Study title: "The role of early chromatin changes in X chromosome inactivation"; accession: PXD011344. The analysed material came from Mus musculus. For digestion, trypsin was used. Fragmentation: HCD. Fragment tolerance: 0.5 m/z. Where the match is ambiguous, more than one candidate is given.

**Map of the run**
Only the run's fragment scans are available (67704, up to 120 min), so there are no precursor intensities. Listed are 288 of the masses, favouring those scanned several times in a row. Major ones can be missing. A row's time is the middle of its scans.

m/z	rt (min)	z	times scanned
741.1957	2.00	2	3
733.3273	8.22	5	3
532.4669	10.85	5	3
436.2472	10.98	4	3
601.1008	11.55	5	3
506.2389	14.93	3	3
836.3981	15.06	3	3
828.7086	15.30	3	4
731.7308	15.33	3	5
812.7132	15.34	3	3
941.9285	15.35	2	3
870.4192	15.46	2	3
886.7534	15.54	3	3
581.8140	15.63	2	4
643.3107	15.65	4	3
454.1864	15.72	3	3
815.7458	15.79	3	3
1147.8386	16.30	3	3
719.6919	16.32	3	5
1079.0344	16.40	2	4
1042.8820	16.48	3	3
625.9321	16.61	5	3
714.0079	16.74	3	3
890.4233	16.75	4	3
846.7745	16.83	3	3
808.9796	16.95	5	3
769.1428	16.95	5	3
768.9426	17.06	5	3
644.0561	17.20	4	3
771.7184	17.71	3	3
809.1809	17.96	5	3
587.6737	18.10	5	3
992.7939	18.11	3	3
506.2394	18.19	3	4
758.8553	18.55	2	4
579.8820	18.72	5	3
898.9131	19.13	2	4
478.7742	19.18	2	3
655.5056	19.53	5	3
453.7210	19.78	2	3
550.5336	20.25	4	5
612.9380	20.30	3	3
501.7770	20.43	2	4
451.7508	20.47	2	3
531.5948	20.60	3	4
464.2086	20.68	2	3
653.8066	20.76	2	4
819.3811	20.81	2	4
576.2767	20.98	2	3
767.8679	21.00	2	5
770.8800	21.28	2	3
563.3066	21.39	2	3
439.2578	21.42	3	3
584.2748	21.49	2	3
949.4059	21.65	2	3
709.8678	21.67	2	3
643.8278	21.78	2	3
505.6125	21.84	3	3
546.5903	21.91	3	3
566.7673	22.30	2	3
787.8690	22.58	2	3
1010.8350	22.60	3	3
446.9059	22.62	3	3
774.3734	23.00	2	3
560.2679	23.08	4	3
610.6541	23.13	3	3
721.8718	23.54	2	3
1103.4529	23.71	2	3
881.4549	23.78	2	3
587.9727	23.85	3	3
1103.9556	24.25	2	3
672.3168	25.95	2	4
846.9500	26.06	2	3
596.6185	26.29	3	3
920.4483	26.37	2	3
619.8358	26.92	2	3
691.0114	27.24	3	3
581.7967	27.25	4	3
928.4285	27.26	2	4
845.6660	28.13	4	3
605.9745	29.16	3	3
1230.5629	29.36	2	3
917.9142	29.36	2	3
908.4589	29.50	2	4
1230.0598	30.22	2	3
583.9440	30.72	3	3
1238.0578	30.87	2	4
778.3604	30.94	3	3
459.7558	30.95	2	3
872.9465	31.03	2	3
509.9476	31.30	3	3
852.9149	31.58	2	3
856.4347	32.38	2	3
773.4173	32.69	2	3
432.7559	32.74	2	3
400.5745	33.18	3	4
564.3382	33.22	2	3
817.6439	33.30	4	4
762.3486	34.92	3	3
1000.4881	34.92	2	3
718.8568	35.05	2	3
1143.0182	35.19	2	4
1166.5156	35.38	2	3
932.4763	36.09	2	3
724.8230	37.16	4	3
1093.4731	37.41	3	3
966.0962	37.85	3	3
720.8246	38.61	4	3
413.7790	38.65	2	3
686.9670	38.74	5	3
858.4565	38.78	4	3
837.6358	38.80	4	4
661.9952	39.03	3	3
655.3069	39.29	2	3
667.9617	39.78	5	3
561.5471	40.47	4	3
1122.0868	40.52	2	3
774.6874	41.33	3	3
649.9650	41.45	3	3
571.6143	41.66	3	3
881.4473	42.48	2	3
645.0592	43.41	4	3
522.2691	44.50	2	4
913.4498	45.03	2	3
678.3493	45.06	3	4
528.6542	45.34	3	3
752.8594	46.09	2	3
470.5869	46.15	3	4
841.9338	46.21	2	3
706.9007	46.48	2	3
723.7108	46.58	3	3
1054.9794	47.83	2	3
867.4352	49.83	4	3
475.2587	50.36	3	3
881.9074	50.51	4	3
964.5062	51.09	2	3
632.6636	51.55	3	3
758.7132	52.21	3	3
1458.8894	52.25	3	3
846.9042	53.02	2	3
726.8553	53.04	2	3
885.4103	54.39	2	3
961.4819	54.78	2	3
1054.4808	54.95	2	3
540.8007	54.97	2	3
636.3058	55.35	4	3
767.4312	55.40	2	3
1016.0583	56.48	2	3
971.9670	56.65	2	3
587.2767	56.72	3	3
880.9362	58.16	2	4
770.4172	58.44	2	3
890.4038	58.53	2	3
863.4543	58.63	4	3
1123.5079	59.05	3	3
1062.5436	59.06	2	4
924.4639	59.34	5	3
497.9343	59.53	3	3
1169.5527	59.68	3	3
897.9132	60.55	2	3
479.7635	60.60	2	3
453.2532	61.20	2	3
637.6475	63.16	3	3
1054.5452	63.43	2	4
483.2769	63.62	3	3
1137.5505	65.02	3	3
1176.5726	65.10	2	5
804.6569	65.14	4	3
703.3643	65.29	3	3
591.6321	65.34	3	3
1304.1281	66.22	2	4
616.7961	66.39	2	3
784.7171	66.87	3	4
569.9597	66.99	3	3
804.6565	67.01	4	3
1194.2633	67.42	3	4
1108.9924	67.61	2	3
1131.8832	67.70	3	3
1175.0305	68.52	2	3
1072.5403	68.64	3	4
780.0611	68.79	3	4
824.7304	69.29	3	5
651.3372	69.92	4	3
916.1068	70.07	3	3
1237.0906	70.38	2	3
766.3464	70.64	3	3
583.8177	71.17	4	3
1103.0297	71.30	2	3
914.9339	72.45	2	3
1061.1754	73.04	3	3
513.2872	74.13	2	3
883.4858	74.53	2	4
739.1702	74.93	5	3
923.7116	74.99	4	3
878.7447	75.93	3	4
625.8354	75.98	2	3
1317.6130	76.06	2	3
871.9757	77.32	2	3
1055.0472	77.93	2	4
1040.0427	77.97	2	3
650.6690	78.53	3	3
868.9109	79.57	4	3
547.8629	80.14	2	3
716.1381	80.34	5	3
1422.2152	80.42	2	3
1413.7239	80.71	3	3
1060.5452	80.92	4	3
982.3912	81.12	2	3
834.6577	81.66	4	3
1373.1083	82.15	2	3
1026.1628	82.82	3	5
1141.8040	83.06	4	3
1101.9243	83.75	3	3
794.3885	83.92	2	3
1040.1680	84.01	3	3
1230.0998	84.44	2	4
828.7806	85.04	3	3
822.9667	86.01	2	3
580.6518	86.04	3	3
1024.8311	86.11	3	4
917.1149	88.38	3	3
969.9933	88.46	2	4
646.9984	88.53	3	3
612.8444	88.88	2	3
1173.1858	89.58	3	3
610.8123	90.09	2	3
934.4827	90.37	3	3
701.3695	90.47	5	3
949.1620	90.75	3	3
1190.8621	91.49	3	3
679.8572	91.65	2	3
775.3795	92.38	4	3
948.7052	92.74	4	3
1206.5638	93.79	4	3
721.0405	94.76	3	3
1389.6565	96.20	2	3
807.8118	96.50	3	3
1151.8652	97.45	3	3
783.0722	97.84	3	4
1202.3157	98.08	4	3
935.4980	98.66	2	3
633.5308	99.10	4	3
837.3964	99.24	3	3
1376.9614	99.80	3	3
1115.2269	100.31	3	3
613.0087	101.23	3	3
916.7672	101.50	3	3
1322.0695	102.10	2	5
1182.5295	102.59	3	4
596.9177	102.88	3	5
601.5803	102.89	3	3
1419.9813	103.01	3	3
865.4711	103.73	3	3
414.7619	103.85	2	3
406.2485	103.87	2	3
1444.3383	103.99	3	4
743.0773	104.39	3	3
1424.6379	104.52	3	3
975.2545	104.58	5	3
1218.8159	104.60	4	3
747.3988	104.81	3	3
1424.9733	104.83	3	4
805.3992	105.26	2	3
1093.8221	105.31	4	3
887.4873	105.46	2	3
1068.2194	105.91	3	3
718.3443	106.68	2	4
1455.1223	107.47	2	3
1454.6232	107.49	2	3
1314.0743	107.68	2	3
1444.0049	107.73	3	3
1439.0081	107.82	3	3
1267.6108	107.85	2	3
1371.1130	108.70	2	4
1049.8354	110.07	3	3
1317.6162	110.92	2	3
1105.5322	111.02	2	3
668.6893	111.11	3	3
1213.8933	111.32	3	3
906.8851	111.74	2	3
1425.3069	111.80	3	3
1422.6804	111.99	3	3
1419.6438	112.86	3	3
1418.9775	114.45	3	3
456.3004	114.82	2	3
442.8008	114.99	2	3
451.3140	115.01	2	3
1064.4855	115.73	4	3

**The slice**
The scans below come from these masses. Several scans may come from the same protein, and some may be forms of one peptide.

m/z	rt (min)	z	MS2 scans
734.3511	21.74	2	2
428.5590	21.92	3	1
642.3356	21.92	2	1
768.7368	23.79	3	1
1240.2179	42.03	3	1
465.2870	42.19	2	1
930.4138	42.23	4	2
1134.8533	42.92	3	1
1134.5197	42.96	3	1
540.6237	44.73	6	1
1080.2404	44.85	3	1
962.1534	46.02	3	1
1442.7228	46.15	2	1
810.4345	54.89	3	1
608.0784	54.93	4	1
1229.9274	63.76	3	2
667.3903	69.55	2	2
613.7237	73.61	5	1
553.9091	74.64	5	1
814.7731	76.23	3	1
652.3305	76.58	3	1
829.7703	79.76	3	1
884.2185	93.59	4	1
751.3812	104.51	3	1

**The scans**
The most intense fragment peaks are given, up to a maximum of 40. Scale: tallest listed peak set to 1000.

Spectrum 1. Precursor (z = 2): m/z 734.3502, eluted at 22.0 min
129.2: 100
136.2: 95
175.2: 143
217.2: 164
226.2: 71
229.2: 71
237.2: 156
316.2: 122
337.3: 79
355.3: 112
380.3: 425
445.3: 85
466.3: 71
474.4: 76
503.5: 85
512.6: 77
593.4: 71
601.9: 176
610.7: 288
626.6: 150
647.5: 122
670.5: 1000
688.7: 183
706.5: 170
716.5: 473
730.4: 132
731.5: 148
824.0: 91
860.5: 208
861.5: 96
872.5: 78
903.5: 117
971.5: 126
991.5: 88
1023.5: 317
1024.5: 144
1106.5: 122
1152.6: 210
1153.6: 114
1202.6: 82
Explained peaks:
* 136.2 = imm(Y)
* 175.2 = y1
* 217.2 = b2
* 229.2 = y2-NH3
* 316.2 = b3
* 445.3 = b4
* 503.5 = y4
* 512.6 = y8++
* 626.6 = y10++
* 647.5 = b11++
* 731.5 = y6
* 860.5 = y7
* 861.5 = y7 13C
* 1023.5 = y8
* 1024.5 = y8 13C
* 1152.6 = y9
* 1153.6 = y9 13C
Top hit: TDVEYELDEKAR (confidence 99%)
Protein: Alkaline phosphatase, tissue-nonspecific isozyme (Alpl, P09242)

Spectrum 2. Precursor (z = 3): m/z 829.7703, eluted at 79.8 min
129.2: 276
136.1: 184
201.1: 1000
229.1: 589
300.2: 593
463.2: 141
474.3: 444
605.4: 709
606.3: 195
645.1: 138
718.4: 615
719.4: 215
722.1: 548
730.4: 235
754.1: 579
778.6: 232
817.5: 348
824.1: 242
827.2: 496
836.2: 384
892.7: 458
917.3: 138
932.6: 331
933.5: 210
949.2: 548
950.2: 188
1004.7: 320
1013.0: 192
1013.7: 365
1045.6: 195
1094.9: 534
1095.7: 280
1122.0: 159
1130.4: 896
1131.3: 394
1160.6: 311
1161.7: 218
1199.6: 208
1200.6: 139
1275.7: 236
Explained peaks:
* 129.2 = y1-H2O
* 136.1 = imm(Y)
* 201.1 = a2
* 229.1 = b2
* 300.2 = b3
* 463.2 = b4
* 474.3 = y5
* 605.4 = y6
* 606.3 = y6 13C
* 645.1 = y12++
* 718.4 = y7
* 719.4 = y7 13C
* 722.1 = b12++
* 730.4 = y19+++
* 754.1 = y20+++
* 778.6 = b13++
* 817.5 = y8
* 824.1 = precursor-H2O+++
* 827.2 = y15++
* 836.2 = b14++
* 892.7 = y16++
* 932.6 = y9
* 933.5 = y9 13C
* 949.2 = y17++
* 1013.0 = y18++
* 1045.6 = y10
* 1094.9 = y19++
* 1130.4 = y20++
* 1160.6 = y11
* 1161.7 = y11 13C
* 1199.6 = b10
* 1200.6 = b10 13C
Top hit: DIAYQLMHNIKDIDVIMGGGRK (confidence 99%)
Protein: Alkaline phosphatase, tissue-nonspecific isozyme (Alpl, P09242)

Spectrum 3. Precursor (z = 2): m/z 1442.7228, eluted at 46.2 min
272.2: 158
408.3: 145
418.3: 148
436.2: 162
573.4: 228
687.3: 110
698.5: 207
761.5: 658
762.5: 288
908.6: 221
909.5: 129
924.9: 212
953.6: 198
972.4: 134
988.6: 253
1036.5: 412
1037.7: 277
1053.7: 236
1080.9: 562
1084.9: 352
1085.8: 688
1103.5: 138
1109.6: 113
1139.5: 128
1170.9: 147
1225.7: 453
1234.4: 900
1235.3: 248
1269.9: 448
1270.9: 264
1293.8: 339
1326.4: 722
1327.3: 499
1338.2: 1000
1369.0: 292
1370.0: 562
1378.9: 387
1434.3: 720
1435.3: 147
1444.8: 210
Explained peaks:
* 408.3 = a4
* 418.3 = y4 or b4-H2O
* 436.2 = b4
* 573.4 = b5
* 687.3 = b6
* 761.5 = y7
* 762.5 = y7 13C
* 908.6 = y8
* 909.5 = y8 13C
* 924.9 = b16++
* 1036.5 = y9
* 1103.5 = b10
* 1234.4 = b21++
* 1269.9 = b22++
* 1293.8 = y22++
* 1326.4 = b23++
* 1370.0 = b24++
Top hit: GQLHHNTGEETRLEMDKFPFVALSK (confidence 99%)
Protein: Alkaline phosphatase, tissue-nonspecific isozyme (Alpl, P09242)

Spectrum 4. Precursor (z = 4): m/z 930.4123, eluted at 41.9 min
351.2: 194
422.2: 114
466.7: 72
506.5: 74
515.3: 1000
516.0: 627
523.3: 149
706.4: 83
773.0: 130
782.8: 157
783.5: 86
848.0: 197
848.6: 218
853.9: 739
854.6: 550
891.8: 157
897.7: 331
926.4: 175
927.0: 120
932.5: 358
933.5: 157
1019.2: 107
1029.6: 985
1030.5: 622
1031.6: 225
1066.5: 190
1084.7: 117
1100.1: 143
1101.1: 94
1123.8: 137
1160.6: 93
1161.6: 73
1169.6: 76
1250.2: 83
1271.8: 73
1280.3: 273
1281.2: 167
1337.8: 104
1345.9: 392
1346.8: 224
Explained peaks:
* 351.2 = b3
* 422.2 = b4
* 466.7 = y9++
* 515.3 = y10++
* 523.3 = b5
* 706.4 = y7
* 773.0 = b21+++
* 853.9 = b23+++
* 897.7 = b24+++
* 932.5 = y9
* 933.5 = y9 13C
* 1029.6 = y10
* 1030.5 = y10 13C
* 1100.1 = y30+++
* 1123.8 = y31+++
* 1160.6 = y11
* 1161.6 = y11 13C
* 1169.6 = y32+++
* 1250.2 = y22++
* 1280.3 = b23++
* 1345.9 = b24++
Top hit: VNHATPSAAYAHSADRDWYSDNEMPPEALSQGCK (confidence 90%)
Protein: Alkaline phosphatase, tissue-nonspecific isozyme (Alpl, P09242)

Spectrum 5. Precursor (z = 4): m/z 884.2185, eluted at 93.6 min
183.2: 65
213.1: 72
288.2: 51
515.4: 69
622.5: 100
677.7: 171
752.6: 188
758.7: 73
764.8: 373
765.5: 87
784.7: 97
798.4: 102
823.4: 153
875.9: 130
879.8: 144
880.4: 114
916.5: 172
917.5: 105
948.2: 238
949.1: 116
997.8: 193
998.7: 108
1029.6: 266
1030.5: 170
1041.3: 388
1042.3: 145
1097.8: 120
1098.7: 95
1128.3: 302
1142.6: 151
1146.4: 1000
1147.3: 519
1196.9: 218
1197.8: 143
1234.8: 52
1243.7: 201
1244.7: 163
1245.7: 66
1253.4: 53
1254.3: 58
Explained peaks:
* 515.4 = b9++
* 622.5 = b11++
* 677.7 = y12++
* 764.8 = y21+++
* 784.7 = y14++
* 798.4 = y22+++
* 879.8 = precursor-H2O++++
* 916.5 = b8
* 917.5 = b8 13C
* 948.2 = y17++
* 997.8 = y18++
* 1029.6 = b9
* 1030.5 = b9 13C
* 1041.3 = y19++
* 1097.8 = y20++
* 1142.6 = b10
* 1146.4 = y21++
* 1196.9 = y22++
* 1243.7 = b11
* 1244.7 = b11 13C
* 1253.4 = y23++
Top hit: SMILRGEEILTPLSVQQAVDSRDSLAMALYAR (confidence 90%)
Protein: Unconventional myosin-X (Myo10, F8VQB6)

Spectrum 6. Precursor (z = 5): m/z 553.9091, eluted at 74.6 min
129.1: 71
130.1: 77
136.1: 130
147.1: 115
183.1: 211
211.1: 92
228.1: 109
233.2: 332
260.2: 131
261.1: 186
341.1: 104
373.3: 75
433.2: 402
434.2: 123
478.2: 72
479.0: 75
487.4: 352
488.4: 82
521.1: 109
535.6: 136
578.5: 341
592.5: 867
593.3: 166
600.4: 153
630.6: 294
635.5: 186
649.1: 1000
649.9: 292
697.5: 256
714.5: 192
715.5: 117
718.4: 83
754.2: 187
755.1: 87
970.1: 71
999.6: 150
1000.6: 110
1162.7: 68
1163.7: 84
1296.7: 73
Explained peaks:
* 129.1 = y1-H2O
* 130.1 = y1-NH3
* 136.1 = imm(Y)
* 147.1 = y1
* 260.2 = y2
* 373.3 = y3
* 478.2 = b8-H2O++
* 487.4 = y4
* 488.4 = y4 13C
* 535.6 = b14+++ or b9++
* 592.5 = b10++
* 600.4 = y5
* 630.6 = y11++
* 649.1 = b11++
* 697.5 = b12++
* 714.5 = y6
* 715.5 = y6 13C
* 754.2 = b13++
* 970.1 = b17++
* 999.6 = y9
* 1000.6 = y9 13C
* 1162.7 = y10
* 1296.7 = b11
Top hit: YTHHPLHSPLLPLPYGDINLNLLK (confidence 99%)
Protein: Unconventional myosin-X (Myo10, F8VQB6)

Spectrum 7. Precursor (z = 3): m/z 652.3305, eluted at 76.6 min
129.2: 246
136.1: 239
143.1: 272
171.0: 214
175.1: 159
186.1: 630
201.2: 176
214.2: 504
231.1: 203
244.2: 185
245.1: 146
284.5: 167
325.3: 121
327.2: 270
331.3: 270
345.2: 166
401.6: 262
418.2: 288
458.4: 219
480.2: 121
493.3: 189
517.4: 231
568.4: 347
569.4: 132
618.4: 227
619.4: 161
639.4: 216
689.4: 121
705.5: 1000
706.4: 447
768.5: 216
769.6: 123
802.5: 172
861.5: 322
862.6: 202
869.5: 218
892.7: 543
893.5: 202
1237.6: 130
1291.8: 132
Explained peaks:
* 175.1 = y1
* 186.1 = a2
* 214.2 = b2
* 327.2 = b3
* 418.2 = y4
* 458.4 = b4
* 517.4 = y5
* 618.4 = y6
* 705.5 = y7
* 706.4 = y7 13C
* 861.5 = y9
* 862.6 = y9 13C
* 1237.6 = y13
Top hit: NVIMFLGDGM(+15.99)GVSTVTAAR (confidence 95%)
Protein: Alkaline phosphatase, tissue-nonspecific isozyme (Alpl, P09242)

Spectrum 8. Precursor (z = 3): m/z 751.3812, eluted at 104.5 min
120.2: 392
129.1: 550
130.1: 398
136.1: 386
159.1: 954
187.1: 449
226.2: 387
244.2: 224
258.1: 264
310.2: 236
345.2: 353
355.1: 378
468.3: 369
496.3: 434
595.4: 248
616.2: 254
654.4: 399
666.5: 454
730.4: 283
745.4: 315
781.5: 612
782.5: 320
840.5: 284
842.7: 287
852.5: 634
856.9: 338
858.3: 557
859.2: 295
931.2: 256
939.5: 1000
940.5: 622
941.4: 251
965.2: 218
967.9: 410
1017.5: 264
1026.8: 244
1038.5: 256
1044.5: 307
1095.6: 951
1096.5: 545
Explained peaks:
* 120.2 = imm(F)
* 129.1 = y1-H2O
* 136.1 = imm(Y)
* 159.1 = imm(W)
* 187.1 = b2
* 226.2 = b3-H2O
* 244.2 = b3
* 310.2 = y2
* 496.3 = y4
* 595.4 = y5
* 616.2 = b6
* 666.5 = y6
* 781.5 = y7
* 782.5 = y7 13C
* 840.5 = b8-H2O
* 852.5 = y8
* 858.3 = b8
* 859.2 = b8 13C
* 939.5 = y9
* 940.5 = y9 13C
* 1038.5 = y10
* 1044.5 = b9
* 1095.6 = y11
* 1096.5 = y11 13C
Top hit: EGGFPQELWLGVSADAVSVYK (confidence 99%)
Protein: Unconventional myosin-X (Myo10, F8VQB6)

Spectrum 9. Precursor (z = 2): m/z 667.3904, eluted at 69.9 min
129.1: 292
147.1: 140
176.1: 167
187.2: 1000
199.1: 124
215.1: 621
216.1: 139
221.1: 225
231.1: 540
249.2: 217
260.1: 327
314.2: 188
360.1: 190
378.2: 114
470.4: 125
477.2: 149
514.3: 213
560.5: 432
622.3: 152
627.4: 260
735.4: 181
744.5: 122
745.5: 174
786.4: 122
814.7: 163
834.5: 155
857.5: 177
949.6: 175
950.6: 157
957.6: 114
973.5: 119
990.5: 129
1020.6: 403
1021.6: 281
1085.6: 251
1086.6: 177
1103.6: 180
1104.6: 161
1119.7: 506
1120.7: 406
Explained peaks:
* 129.1 = y1-H2O
* 147.1 = y1
* 187.2 = a2
* 215.1 = b2
* 314.2 = b3
* 560.5 = y10++
* 622.3 = y5
* 735.4 = y6
* 834.5 = y7
* 949.6 = y8
* 1020.6 = y9
* 1021.6 = y9 13C
* 1119.7 = y10
* 1120.7 = y10 13C
Top hit: TIVADVLAKFEK (confidence 99%)
Protein: Unconventional myosin-X (Myo10, F8VQB6)

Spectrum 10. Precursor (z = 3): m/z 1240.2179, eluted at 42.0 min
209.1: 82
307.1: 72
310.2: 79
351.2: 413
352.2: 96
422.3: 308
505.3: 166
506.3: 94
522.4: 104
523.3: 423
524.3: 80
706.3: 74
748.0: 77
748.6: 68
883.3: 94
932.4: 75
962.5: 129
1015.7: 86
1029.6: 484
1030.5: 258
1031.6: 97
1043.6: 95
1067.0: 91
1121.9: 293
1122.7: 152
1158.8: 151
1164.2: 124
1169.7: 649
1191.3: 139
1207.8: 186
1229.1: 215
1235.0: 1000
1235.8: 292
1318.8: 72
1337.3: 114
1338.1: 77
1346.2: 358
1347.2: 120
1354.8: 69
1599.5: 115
The same neutral mass as scan 4, at another charge and at about the same time. The peaks in common include scan 4's b3, b4, b5, y7, y9 and y10.
Explained peaks:
* 307.1 = y3
* 351.2 = b3
* 352.2 = b3 13C
* 422.3 = b4
* 505.3 = b5-H2O
* 522.4 = y5
* 523.3 = b5
* 524.3 = b5 13C
* 706.3 = y7
* 883.3 = b17++
* 932.4 = y9
* 962.5 = b26+++
* 1029.6 = y10
* 1030.5 = y10 13C
* 1158.8 = b21++
* 1318.8 = y23++
* 1599.5 = b29++
Top hit: VNHATPSAAYAHSADRDWYSDNEMPPEALSQGCK (confidence 90%)
Protein: Alkaline phosphatase, tissue-nonspecific isozyme (Alpl, P09242)

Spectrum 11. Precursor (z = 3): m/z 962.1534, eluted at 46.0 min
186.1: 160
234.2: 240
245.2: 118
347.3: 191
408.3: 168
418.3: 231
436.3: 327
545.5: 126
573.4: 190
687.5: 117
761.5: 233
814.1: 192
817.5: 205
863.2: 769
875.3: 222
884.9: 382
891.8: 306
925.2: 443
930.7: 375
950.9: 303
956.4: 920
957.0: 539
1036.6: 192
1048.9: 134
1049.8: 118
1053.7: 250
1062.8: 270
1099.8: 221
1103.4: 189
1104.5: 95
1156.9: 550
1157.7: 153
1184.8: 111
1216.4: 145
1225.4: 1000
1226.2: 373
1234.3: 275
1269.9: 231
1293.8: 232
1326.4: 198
Same neutral mass as scan 3, in a different charge state and at about the same time. The peaks in common include that scan's b10, b16++, b21++, b22++, b23++, y7, y9 and y22++.
Explained peaks:
* 186.1 = b2
* 234.2 = y2
* 347.3 = y3
* 408.3 = a4
* 418.3 = y4
* 436.3 = b4
* 573.4 = b5
* 687.5 = b6
* 761.5 = y7
* 863.2 = y22+++
* 884.9 = b23+++
* 891.8 = y15++
* 925.2 = b16++
* 1036.6 = y9
* 1048.9 = y18++
* 1053.7 = b18-H2O++
* 1062.8 = b18++
* 1099.8 = y19++
* 1103.4 = b10
* 1104.5 = b10 13C
* 1156.9 = y20++
* 1184.8 = b20++
* 1216.4 = y21-H2O++
* 1225.4 = y21++
* 1234.3 = b21++
* 1269.9 = b22++
* 1293.8 = y22++
* 1326.4 = b23++
Top hit: GQLHHNTGEETRLEMDKFPFVALSK (confidence 99%)
Protein: Alkaline phosphatase, tissue-nonspecific isozyme (Alpl, P09242)

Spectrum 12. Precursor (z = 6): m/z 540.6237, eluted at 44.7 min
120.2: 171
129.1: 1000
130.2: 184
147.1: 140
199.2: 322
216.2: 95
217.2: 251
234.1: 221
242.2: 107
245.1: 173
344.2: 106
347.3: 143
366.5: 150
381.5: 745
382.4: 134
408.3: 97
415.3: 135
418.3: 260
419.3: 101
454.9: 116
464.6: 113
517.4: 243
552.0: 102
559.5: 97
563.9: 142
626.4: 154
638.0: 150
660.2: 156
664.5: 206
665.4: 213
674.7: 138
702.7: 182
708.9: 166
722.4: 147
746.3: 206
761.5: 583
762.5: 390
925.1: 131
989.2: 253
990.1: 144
Relative to scan 11, the neutral mass is about 354.26 Da heavier. Recurring here: that scan's y2, y3, y4 and y7.
Explained peaks:
* 120.2 = imm(F)
* 129.1 = y1-H2O
* 147.1 = y1
* 199.2 = a2
* 216.2 = y2-H2O
* 217.2 = y2-NH3
* 234.1 = y2
* 347.3 = y3
* 381.5 = y7++
* 418.3 = y4
* 419.3 = y4 13C
* 454.9 = y8++
* 464.6 = b8++
* 517.4 = y5
* 638.0 = y16+++
* 664.5 = y6
* 761.5 = y7
Top hit: ILKGQLHHNTGEETRLEMDKFPFVALSK (confidence 90%)
Protein: Alkaline phosphatase, tissue-nonspecific isozyme (Alpl, P09242)

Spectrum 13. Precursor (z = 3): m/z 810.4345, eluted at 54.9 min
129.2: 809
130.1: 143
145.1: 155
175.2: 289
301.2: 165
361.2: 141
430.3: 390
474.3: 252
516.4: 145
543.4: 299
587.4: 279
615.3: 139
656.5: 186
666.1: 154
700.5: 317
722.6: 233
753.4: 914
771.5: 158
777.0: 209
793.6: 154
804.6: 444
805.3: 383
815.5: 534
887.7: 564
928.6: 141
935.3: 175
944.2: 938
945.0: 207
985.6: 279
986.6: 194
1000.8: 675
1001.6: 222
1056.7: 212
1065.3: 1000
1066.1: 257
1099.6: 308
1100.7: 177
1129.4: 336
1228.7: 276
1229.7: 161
Explained peaks:
* 145.1 = a2
* 175.2 = y1
* 301.2 = b3
* 361.2 = y3
* 430.3 = b4
* 474.3 = y4
* 543.4 = b5
* 587.4 = y5
* 656.5 = b6
* 666.1 = b12++
* 700.5 = y6
* 722.6 = y13++
* 753.4 = y20+++ or b7-H2O
* 771.5 = b7
* 777.0 = y21+++
* 804.6 = precursor-H2O+++
* 815.5 = y7
* 887.7 = y16++
* 928.6 = y8
* 944.2 = y17++
* 985.6 = y9
* 1000.8 = y18++
* 1065.3 = y19++
* 1099.6 = y10
* 1100.7 = y10 13C
* 1129.4 = y20++
* 1228.7 = y11
* 1229.7 = y11 13C
Top hit: TAKEIIDNTSKENGIDIILADR (confidence 99%)
Protein: Unconventional myosin-X (Myo10, F8VQB6)

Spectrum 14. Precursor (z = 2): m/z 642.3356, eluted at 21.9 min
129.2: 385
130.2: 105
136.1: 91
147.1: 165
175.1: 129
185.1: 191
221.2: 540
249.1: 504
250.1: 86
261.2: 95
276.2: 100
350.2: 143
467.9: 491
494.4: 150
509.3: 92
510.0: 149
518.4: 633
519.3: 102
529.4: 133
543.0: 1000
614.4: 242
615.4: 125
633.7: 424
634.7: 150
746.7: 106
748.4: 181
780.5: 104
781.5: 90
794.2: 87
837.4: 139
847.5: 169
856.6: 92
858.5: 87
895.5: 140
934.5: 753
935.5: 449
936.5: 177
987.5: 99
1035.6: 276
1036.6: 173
Explained peaks:
* 129.2 = y1-H2O
* 136.1 = imm(Y)
* 147.1 = y1
* 221.2 = a2
* 249.1 = b2
* 276.2 = y2
* 350.2 = b3
* 467.9 = y7++
* 518.4 = y8++
* 633.7 = precursor-H2O++
* 837.4 = y6
* 895.5 = b7
* 934.5 = y7
* 935.5 = y7 13C
* 1035.6 = y8
* 1036.6 = y8 13C
Top hit: TFTPYERLEK (confidence 99%)
Protein: Unconventional myosin-X (Myo10, F8VQB6)

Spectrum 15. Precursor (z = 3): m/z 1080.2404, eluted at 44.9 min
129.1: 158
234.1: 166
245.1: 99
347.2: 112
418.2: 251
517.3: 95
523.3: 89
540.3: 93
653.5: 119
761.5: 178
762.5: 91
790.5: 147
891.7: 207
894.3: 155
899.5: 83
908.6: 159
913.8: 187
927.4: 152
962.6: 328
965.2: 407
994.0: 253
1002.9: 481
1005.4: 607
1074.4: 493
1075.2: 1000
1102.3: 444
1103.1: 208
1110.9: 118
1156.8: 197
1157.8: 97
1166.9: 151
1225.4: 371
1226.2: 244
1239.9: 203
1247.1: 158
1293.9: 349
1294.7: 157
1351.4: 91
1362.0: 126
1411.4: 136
Same neutral mass as scan 12, at another charge and at about the same time. The peaks in common include scan 12's y2, y3, y4, y5 and y7.
Explained peaks:
* 129.1 = y1-H2O
* 234.1 = y2
* 347.2 = y3
* 418.2 = y4
* 517.3 = y5
* 523.3 = b5-NH3
* 540.3 = b5
* 653.5 = b6
* 761.5 = y7
* 790.5 = b7
* 891.7 = y15++
* 899.5 = a8
* 908.6 = y8
* 927.4 = b8
* 962.6 = y25+++
* 965.2 = b25+++
* 1002.9 = b26+++
* 1074.4 = precursor-H2O+++
* 1102.3 = b19++
* 1156.8 = y20++
* 1225.4 = y21++
* 1239.9 = b21++
* 1293.9 = y22++
* 1362.0 = b23++
* 1411.4 = b24++
Top hit: ILKGQLHHNTGEETRLEMDKFPFVALSK (confidence 99%)
Protein: Alkaline phosphatase, tissue-nonspecific isozyme (Alpl, P09242)

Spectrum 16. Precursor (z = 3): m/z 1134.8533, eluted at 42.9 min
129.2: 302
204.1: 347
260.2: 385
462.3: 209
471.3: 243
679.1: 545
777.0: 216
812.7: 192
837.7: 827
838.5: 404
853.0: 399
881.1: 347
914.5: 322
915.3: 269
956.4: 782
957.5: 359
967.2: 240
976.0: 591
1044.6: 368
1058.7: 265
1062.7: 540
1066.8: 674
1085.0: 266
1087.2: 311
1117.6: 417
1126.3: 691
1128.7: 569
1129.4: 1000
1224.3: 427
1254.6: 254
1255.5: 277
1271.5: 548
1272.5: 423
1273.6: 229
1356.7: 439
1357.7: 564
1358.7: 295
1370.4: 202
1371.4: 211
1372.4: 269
Explained peaks:
* 129.2 = y1-H2O
* 260.2 = y2
* 462.3 = y4
* 679.1 = y12++ or y19+++
* 777.0 = b15-H2O++
* 812.7 = b16-H2O++ or b16-NH3++
* 837.7 = y15++
* 881.1 = y16++
* 956.4 = b9
* 957.5 = b9 13C
* 967.2 = y18++
* 1044.6 = y9
* 1128.7 = precursor-H2O+++
* 1129.4 = b22++
* 1271.5 = b12
* 1272.5 = b12 13C
* 1356.7 = y12
Top hit: NQDHSASSEPSMPTTASPGYPNTPEKLDSDLK picked at isotope +1 (confidence 50%); or NQDHSASSEPSMPTTASPGYPN(+0.98)TPEKLDSDLK (confidence 20%); or N(+0.98)QDHSASSEPSMPTTASPGYPNTPEKLDSDLK (confidence 5%)
Protein: Uncharacterized protein (Acer2, Q9CWF9), if the peptide is right

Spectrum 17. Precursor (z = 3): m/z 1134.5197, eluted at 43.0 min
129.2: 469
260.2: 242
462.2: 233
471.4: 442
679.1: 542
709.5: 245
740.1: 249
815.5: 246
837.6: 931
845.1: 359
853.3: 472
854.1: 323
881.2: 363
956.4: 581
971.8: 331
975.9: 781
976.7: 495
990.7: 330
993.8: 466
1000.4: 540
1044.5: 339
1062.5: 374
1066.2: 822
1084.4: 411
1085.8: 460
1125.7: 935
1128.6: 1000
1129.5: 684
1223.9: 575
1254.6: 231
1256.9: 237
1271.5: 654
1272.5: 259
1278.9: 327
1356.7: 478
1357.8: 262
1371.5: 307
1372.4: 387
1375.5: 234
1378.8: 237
Explained peaks:
* 129.2 = y1-H2O
* 260.2 = y2
* 462.2 = y4
* 679.1 = y12++ or y19+++
* 740.1 = b7
* 837.6 = y15++
* 881.2 = y16++
* 956.4 = b9
* 1044.5 = y9
* 1066.2 = y20++
* 1223.9 = y23++
* 1254.6 = b12-NH3
* 1271.5 = b12
* 1272.5 = b12 13C
* 1356.7 = y12
* 1357.8 = y12 13C
* 1375.5 = y26++
Top hit: NQDHSASSEPSMPTTASPGYPNTPEKLDSDLK (confidence 90%)
Protein: Uncharacterized protein (Acer2, Q9CWF9)

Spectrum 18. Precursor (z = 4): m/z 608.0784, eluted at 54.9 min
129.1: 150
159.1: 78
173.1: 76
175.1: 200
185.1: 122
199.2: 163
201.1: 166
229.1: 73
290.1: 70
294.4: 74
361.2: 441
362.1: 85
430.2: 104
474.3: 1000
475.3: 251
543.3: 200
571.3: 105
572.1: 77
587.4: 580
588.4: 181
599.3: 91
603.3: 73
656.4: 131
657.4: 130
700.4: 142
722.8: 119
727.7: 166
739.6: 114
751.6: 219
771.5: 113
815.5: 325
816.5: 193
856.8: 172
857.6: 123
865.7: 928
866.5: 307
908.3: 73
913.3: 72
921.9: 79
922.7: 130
The same neutral mass as scan 13, in a different charge state and at about the same time. Recurring here: scan 13's b6, b7, y1, y3, y4, y5, y6 and y7.
Explained peaks:
* 173.1 = b2
* 175.1 = y1
* 290.1 = y2
* 294.4 = y5++
* 361.2 = y3
* 362.1 = y3 13C
* 430.2 = b4
* 474.3 = y4
* 475.3 = y4 13C
* 543.3 = b5
* 587.4 = y5
* 588.4 = y5 13C
* 656.4 = b6
* 700.4 = y6
* 722.8 = b13++ or y13++
* 751.6 = b14++
* 771.5 = b7
* 815.5 = y7
* 816.5 = y7 13C
* 865.7 = b16++
* 921.9 = b17++
Top hit: TAKEIIDNTSKENGIDIILADR (confidence 99%)
Protein: Unconventional myosin-X (Myo10, F8VQB6)

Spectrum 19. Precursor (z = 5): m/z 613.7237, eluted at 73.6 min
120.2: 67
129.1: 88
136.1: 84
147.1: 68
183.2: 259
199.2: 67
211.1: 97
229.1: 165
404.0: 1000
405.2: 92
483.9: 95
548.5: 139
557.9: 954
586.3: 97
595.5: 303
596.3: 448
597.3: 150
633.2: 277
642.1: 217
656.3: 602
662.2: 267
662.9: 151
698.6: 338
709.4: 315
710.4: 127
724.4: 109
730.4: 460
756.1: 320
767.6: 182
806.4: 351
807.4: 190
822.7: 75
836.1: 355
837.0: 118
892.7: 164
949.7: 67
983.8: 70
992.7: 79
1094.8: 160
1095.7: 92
Explained peaks:
* 120.2 = imm(F)
* 129.1 = a1 or y1-H2O
* 136.1 = imm(Y)
* 147.1 = y1
* 404.0 = y7++
* 483.9 = b9++
* 548.5 = y15-H2O+++ or b10-H2O++
* 595.5 = b15+++
* 596.3 = y5
* 597.3 = y5 13C
* 633.2 = b16+++
* 662.2 = b17+++
* 709.4 = y6
* 710.4 = y6 13C
* 730.4 = b19+++
* 767.6 = b13++
* 806.4 = y7
* 807.4 = y7 13C
* 836.1 = b14++
* 892.7 = b15++
* 983.8 = b17-H2O++
* 992.7 = b17++
* 1094.8 = b19++
Top hit: RGEGKPLEVFQYEHILSFGAPLANTYK (confidence 90%)
Protein: Unconventional myosin-X (Myo10, F8VQB6)

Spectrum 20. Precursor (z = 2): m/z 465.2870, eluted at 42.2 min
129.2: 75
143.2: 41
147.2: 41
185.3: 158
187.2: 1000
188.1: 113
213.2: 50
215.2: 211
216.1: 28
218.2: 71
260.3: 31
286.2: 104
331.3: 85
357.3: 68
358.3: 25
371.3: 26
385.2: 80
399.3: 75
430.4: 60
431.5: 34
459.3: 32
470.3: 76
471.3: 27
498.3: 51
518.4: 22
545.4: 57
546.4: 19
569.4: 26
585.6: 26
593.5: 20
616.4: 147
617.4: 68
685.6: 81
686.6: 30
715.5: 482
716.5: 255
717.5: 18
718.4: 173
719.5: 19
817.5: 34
Compared with scan 9, the neutral mass is about 404.21 Da lighter. Recurring here: that scan's b2 and y1. Moved by the same mass: scan 9's y5 to 218.2 (y2 here), y6 to 331.3 (y3 here), y7 to 430.4 (y4 here), y8 to 545.4 (y5 here), y9 to 616.4 (y6 here).
Explained peaks:
* 147.2 = y1
* 187.2 = a2
* 215.2 = b2
* 218.2 = y2
* 286.2 = a3
* 331.3 = y3
* 357.3 = a4
* 385.2 = b4
* 430.4 = y4
* 545.4 = y5
* 546.4 = y5 13C
* 616.4 = y6
* 617.4 = y6 13C
* 715.5 = y7
* 716.5 = y7 13C
Top hit: TIVADVLAK (confidence 99%)
Protein: Unconventional myosin-X (Myo10, F8VQB6)

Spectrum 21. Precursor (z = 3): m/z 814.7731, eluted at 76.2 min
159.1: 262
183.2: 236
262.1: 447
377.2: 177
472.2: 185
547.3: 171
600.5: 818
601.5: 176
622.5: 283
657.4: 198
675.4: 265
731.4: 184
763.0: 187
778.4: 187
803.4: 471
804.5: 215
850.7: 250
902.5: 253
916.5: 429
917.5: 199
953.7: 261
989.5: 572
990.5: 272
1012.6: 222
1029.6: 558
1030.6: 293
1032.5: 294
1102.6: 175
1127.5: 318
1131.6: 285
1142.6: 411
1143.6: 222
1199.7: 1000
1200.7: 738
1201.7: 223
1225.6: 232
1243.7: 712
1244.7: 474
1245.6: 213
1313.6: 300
Against scan 5, this peptide measures about 1091.55 Da lighter. Shared peaks include that scan's b8, b9, b10, b11 and b11++. Moved by the same mass, divided by the ion's charge: scan 5's y21++ to 600.5 (y11++ here).
Explained peaks:
* 262.1 = y2
* 377.2 = y3
* 547.3 = y5
* 600.5 = y11++
* 622.5 = b11++
* 657.4 = y6-H2O
* 675.4 = y6
* 803.4 = y7
* 804.5 = y7 13C
* 902.5 = y8
* 916.5 = b8
* 917.5 = b8 13C
* 989.5 = y9
* 990.5 = y9 13C
* 1012.6 = b9-NH3
* 1029.6 = b9
* 1030.6 = b9 13C
* 1102.6 = y10
* 1142.6 = b10
* 1143.6 = b10 13C
* 1199.7 = y11
* 1200.7 = y11 13C
* 1225.6 = b11-H2O
* 1243.7 = b11
* 1244.7 = b11 13C
Top hit: SMILRGEEILTPLSVQQAVDSR (confidence 99%)
Protein: Unconventional myosin-X (Myo10, F8VQB6)

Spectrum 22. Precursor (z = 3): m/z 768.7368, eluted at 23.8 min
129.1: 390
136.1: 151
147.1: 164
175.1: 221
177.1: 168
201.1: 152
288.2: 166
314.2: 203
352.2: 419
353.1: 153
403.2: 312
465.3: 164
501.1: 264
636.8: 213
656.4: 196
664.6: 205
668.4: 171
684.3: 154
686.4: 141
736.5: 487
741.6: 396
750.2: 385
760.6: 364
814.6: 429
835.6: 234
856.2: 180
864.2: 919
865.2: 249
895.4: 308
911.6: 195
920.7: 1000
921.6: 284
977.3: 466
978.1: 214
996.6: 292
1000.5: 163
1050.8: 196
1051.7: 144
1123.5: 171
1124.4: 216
Explained peaks:
* 129.1 = y1-H2O
* 147.1 = y1
* 177.1 = a2
* 201.1 = y2-NH3
* 352.2 = b3
* 403.2 = y4
* 465.3 = b4
* 750.2 = y14++ or b14++
* 814.6 = y15++
* 835.6 = a8
* 864.2 = y16++
* 911.6 = y17-H2O++
* 920.7 = y17++
* 977.3 = y18++
* 1000.5 = y9
* 1050.8 = y19++
* 1124.4 = y20++
Top hit: GFFLLVEGGRIDHGHHEGKAK (confidence 99%)
Protein: Alkaline phosphatase, tissue-nonspecific isozyme (Alpl, P09242)

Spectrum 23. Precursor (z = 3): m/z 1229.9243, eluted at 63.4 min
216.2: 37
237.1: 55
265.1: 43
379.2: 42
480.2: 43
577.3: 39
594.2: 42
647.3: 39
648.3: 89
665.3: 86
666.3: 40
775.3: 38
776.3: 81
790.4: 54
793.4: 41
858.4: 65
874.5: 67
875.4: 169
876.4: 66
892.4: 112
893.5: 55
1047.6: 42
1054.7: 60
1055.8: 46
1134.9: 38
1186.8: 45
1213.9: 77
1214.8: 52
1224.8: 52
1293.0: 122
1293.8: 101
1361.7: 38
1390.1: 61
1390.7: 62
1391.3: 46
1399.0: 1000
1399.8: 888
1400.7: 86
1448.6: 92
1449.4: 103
Explained peaks:
* 237.1 = a2
* 265.1 = b2
* 379.2 = b3
* 480.2 = b4
* 577.3 = b5-NH3
* 594.2 = b5
* 647.3 = b6-H2O
* 648.3 = b6-NH3
* 665.3 = b6
* 666.3 = b6 13C
* 775.3 = b7-H2O
* 776.3 = b7-NH3
* 790.4 = y8
* 793.4 = b7
* 874.5 = b8-H2O
* 875.4 = b8-NH3 or y18++
* 892.4 = b8
* 893.5 = b8 13C
* 1047.6 = y11
* 1134.9 = y23++
* 1213.9 = y25++
* 1293.0 = y27++
* 1361.7 = y14
* 1399.0 = y29++
* 1448.6 = y30++
* 1449.4 = b29++
Top hit: TYNTNAQVPDSAGTATAYLCGVKANEGTVGVSAATER (confidence 90%)
Protein: Alkaline phosphatase, tissue-nonspecific isozyme (Alpl, P09242)

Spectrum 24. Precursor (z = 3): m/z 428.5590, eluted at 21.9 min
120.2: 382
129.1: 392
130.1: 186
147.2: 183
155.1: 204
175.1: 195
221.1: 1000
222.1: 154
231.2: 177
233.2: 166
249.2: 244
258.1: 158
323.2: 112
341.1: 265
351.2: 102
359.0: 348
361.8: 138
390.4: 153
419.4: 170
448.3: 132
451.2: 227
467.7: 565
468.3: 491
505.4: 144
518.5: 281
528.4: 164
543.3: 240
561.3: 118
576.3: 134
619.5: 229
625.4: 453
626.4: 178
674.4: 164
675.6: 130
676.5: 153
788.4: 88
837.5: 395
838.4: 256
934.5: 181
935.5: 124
Same neutral mass as scan 14, at another charge and at about the same time. Shared peaks include scan 14's b2, y1, y6, y7, y7++ and y8++.
Explained peaks:
* 120.2 = imm(F)
* 129.1 = y1-H2O
* 147.2 = y1
* 221.1 = a2
* 231.2 = b2-H2O
* 249.2 = b2
* 258.1 = y2-H2O
* 419.4 = y6++
* 448.3 = b7++
* 467.7 = y7++
* 518.5 = y8++
* 528.4 = y4-NH3
* 674.4 = y5
* 837.5 = y6
* 838.4 = y6 13C
* 934.5 = y7
* 935.5 = y7 13C
Top hit: TFTPYERLEK (confidence 99%)
Protein: Unconventional myosin-X (Myo10, F8VQB6)

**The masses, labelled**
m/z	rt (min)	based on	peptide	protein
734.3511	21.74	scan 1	TDVEYELDEKAR	Alpl
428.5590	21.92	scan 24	TFTPYERLEK	Myo10
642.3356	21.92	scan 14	TFTPYERLEK	Myo10
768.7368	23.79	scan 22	GFFLLVEGGRIDHGHHEGKAK	Alpl
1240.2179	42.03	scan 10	VNHATPSAAYAHSADRDWYSDNEMPPEALSQGCK	Alpl
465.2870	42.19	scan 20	TIVADVLAK	Myo10
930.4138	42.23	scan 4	VNHATPSAAYAHSADRDWYSDNEMPPEALSQGCK	Alpl
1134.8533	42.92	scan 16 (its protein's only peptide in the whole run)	NQDHSASSEPSMPTTASPGYPNTPEKLDSDLK picked at isotope +1 (uncertain)	Acer2, if the peptide is right (rests on one peptide)
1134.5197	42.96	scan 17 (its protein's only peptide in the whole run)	NQDHSASSEPSMPTTASPGYPNTPEKLDSDLK	Acer2 (rests on one peptide)
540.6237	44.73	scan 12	ILKGQLHHNTGEETRLEMDKFPFVALSK	Alpl
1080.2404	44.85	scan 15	ILKGQLHHNTGEETRLEMDKFPFVALSK	Alpl
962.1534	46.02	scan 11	GQLHHNTGEETRLEMDKFPFVALSK	Alpl
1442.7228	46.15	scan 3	GQLHHNTGEETRLEMDKFPFVALSK	Alpl
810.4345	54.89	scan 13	TAKEIIDNTSKENGIDIILADR	Myo10
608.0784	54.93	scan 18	TAKEIIDNTSKENGIDIILADR	Myo10
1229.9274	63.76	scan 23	TYNTNAQVPDSAGTATAYLCGVKANEGTVGVSAATER	Alpl
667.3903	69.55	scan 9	TIVADVLAKFEK	Myo10
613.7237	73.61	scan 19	RGEGKPLEVFQYEHILSFGAPLANTYK	Myo10
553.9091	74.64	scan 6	YTHHPLHSPLLPLPYGDINLNLLK	Myo10
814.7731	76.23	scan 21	SMILRGEEILTPLSVQQAVDSR	Myo10
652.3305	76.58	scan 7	NVIMFLGDGM(+15.99)GVSTVTAAR	Alpl
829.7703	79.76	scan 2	DIAYQLMHNIKDIDVIMGGGRK	Alpl
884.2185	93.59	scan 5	SMILRGEEILTPLSVQQAVDSRDSLAMALYAR	Myo10
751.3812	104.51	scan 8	EGGFPQELWLGVSADAVSVYK	Myo10

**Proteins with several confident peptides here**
- Scans 1, 2, 3, 4, 7, 10, 11, 12, 15, 22 and 23: 8 peptides of Alkaline phosphatase, tissue-nonspecific isozyme (Alpl, P09242). These scans cover residues 53-136, 169-224, 232-243 and 326-346 of its 524 residues.
- Scans 5, 6, 8, 9, 13, 14, 18, 19, 20, 21 and 24: 9 peptides of Unconventional myosin-X (Myo10, F8VQB6). These scans cover residues 377-408, 1269-1290, 1539-1562, 1763-1774, 1874-1883 and 1968-2015 of its 2062 residues.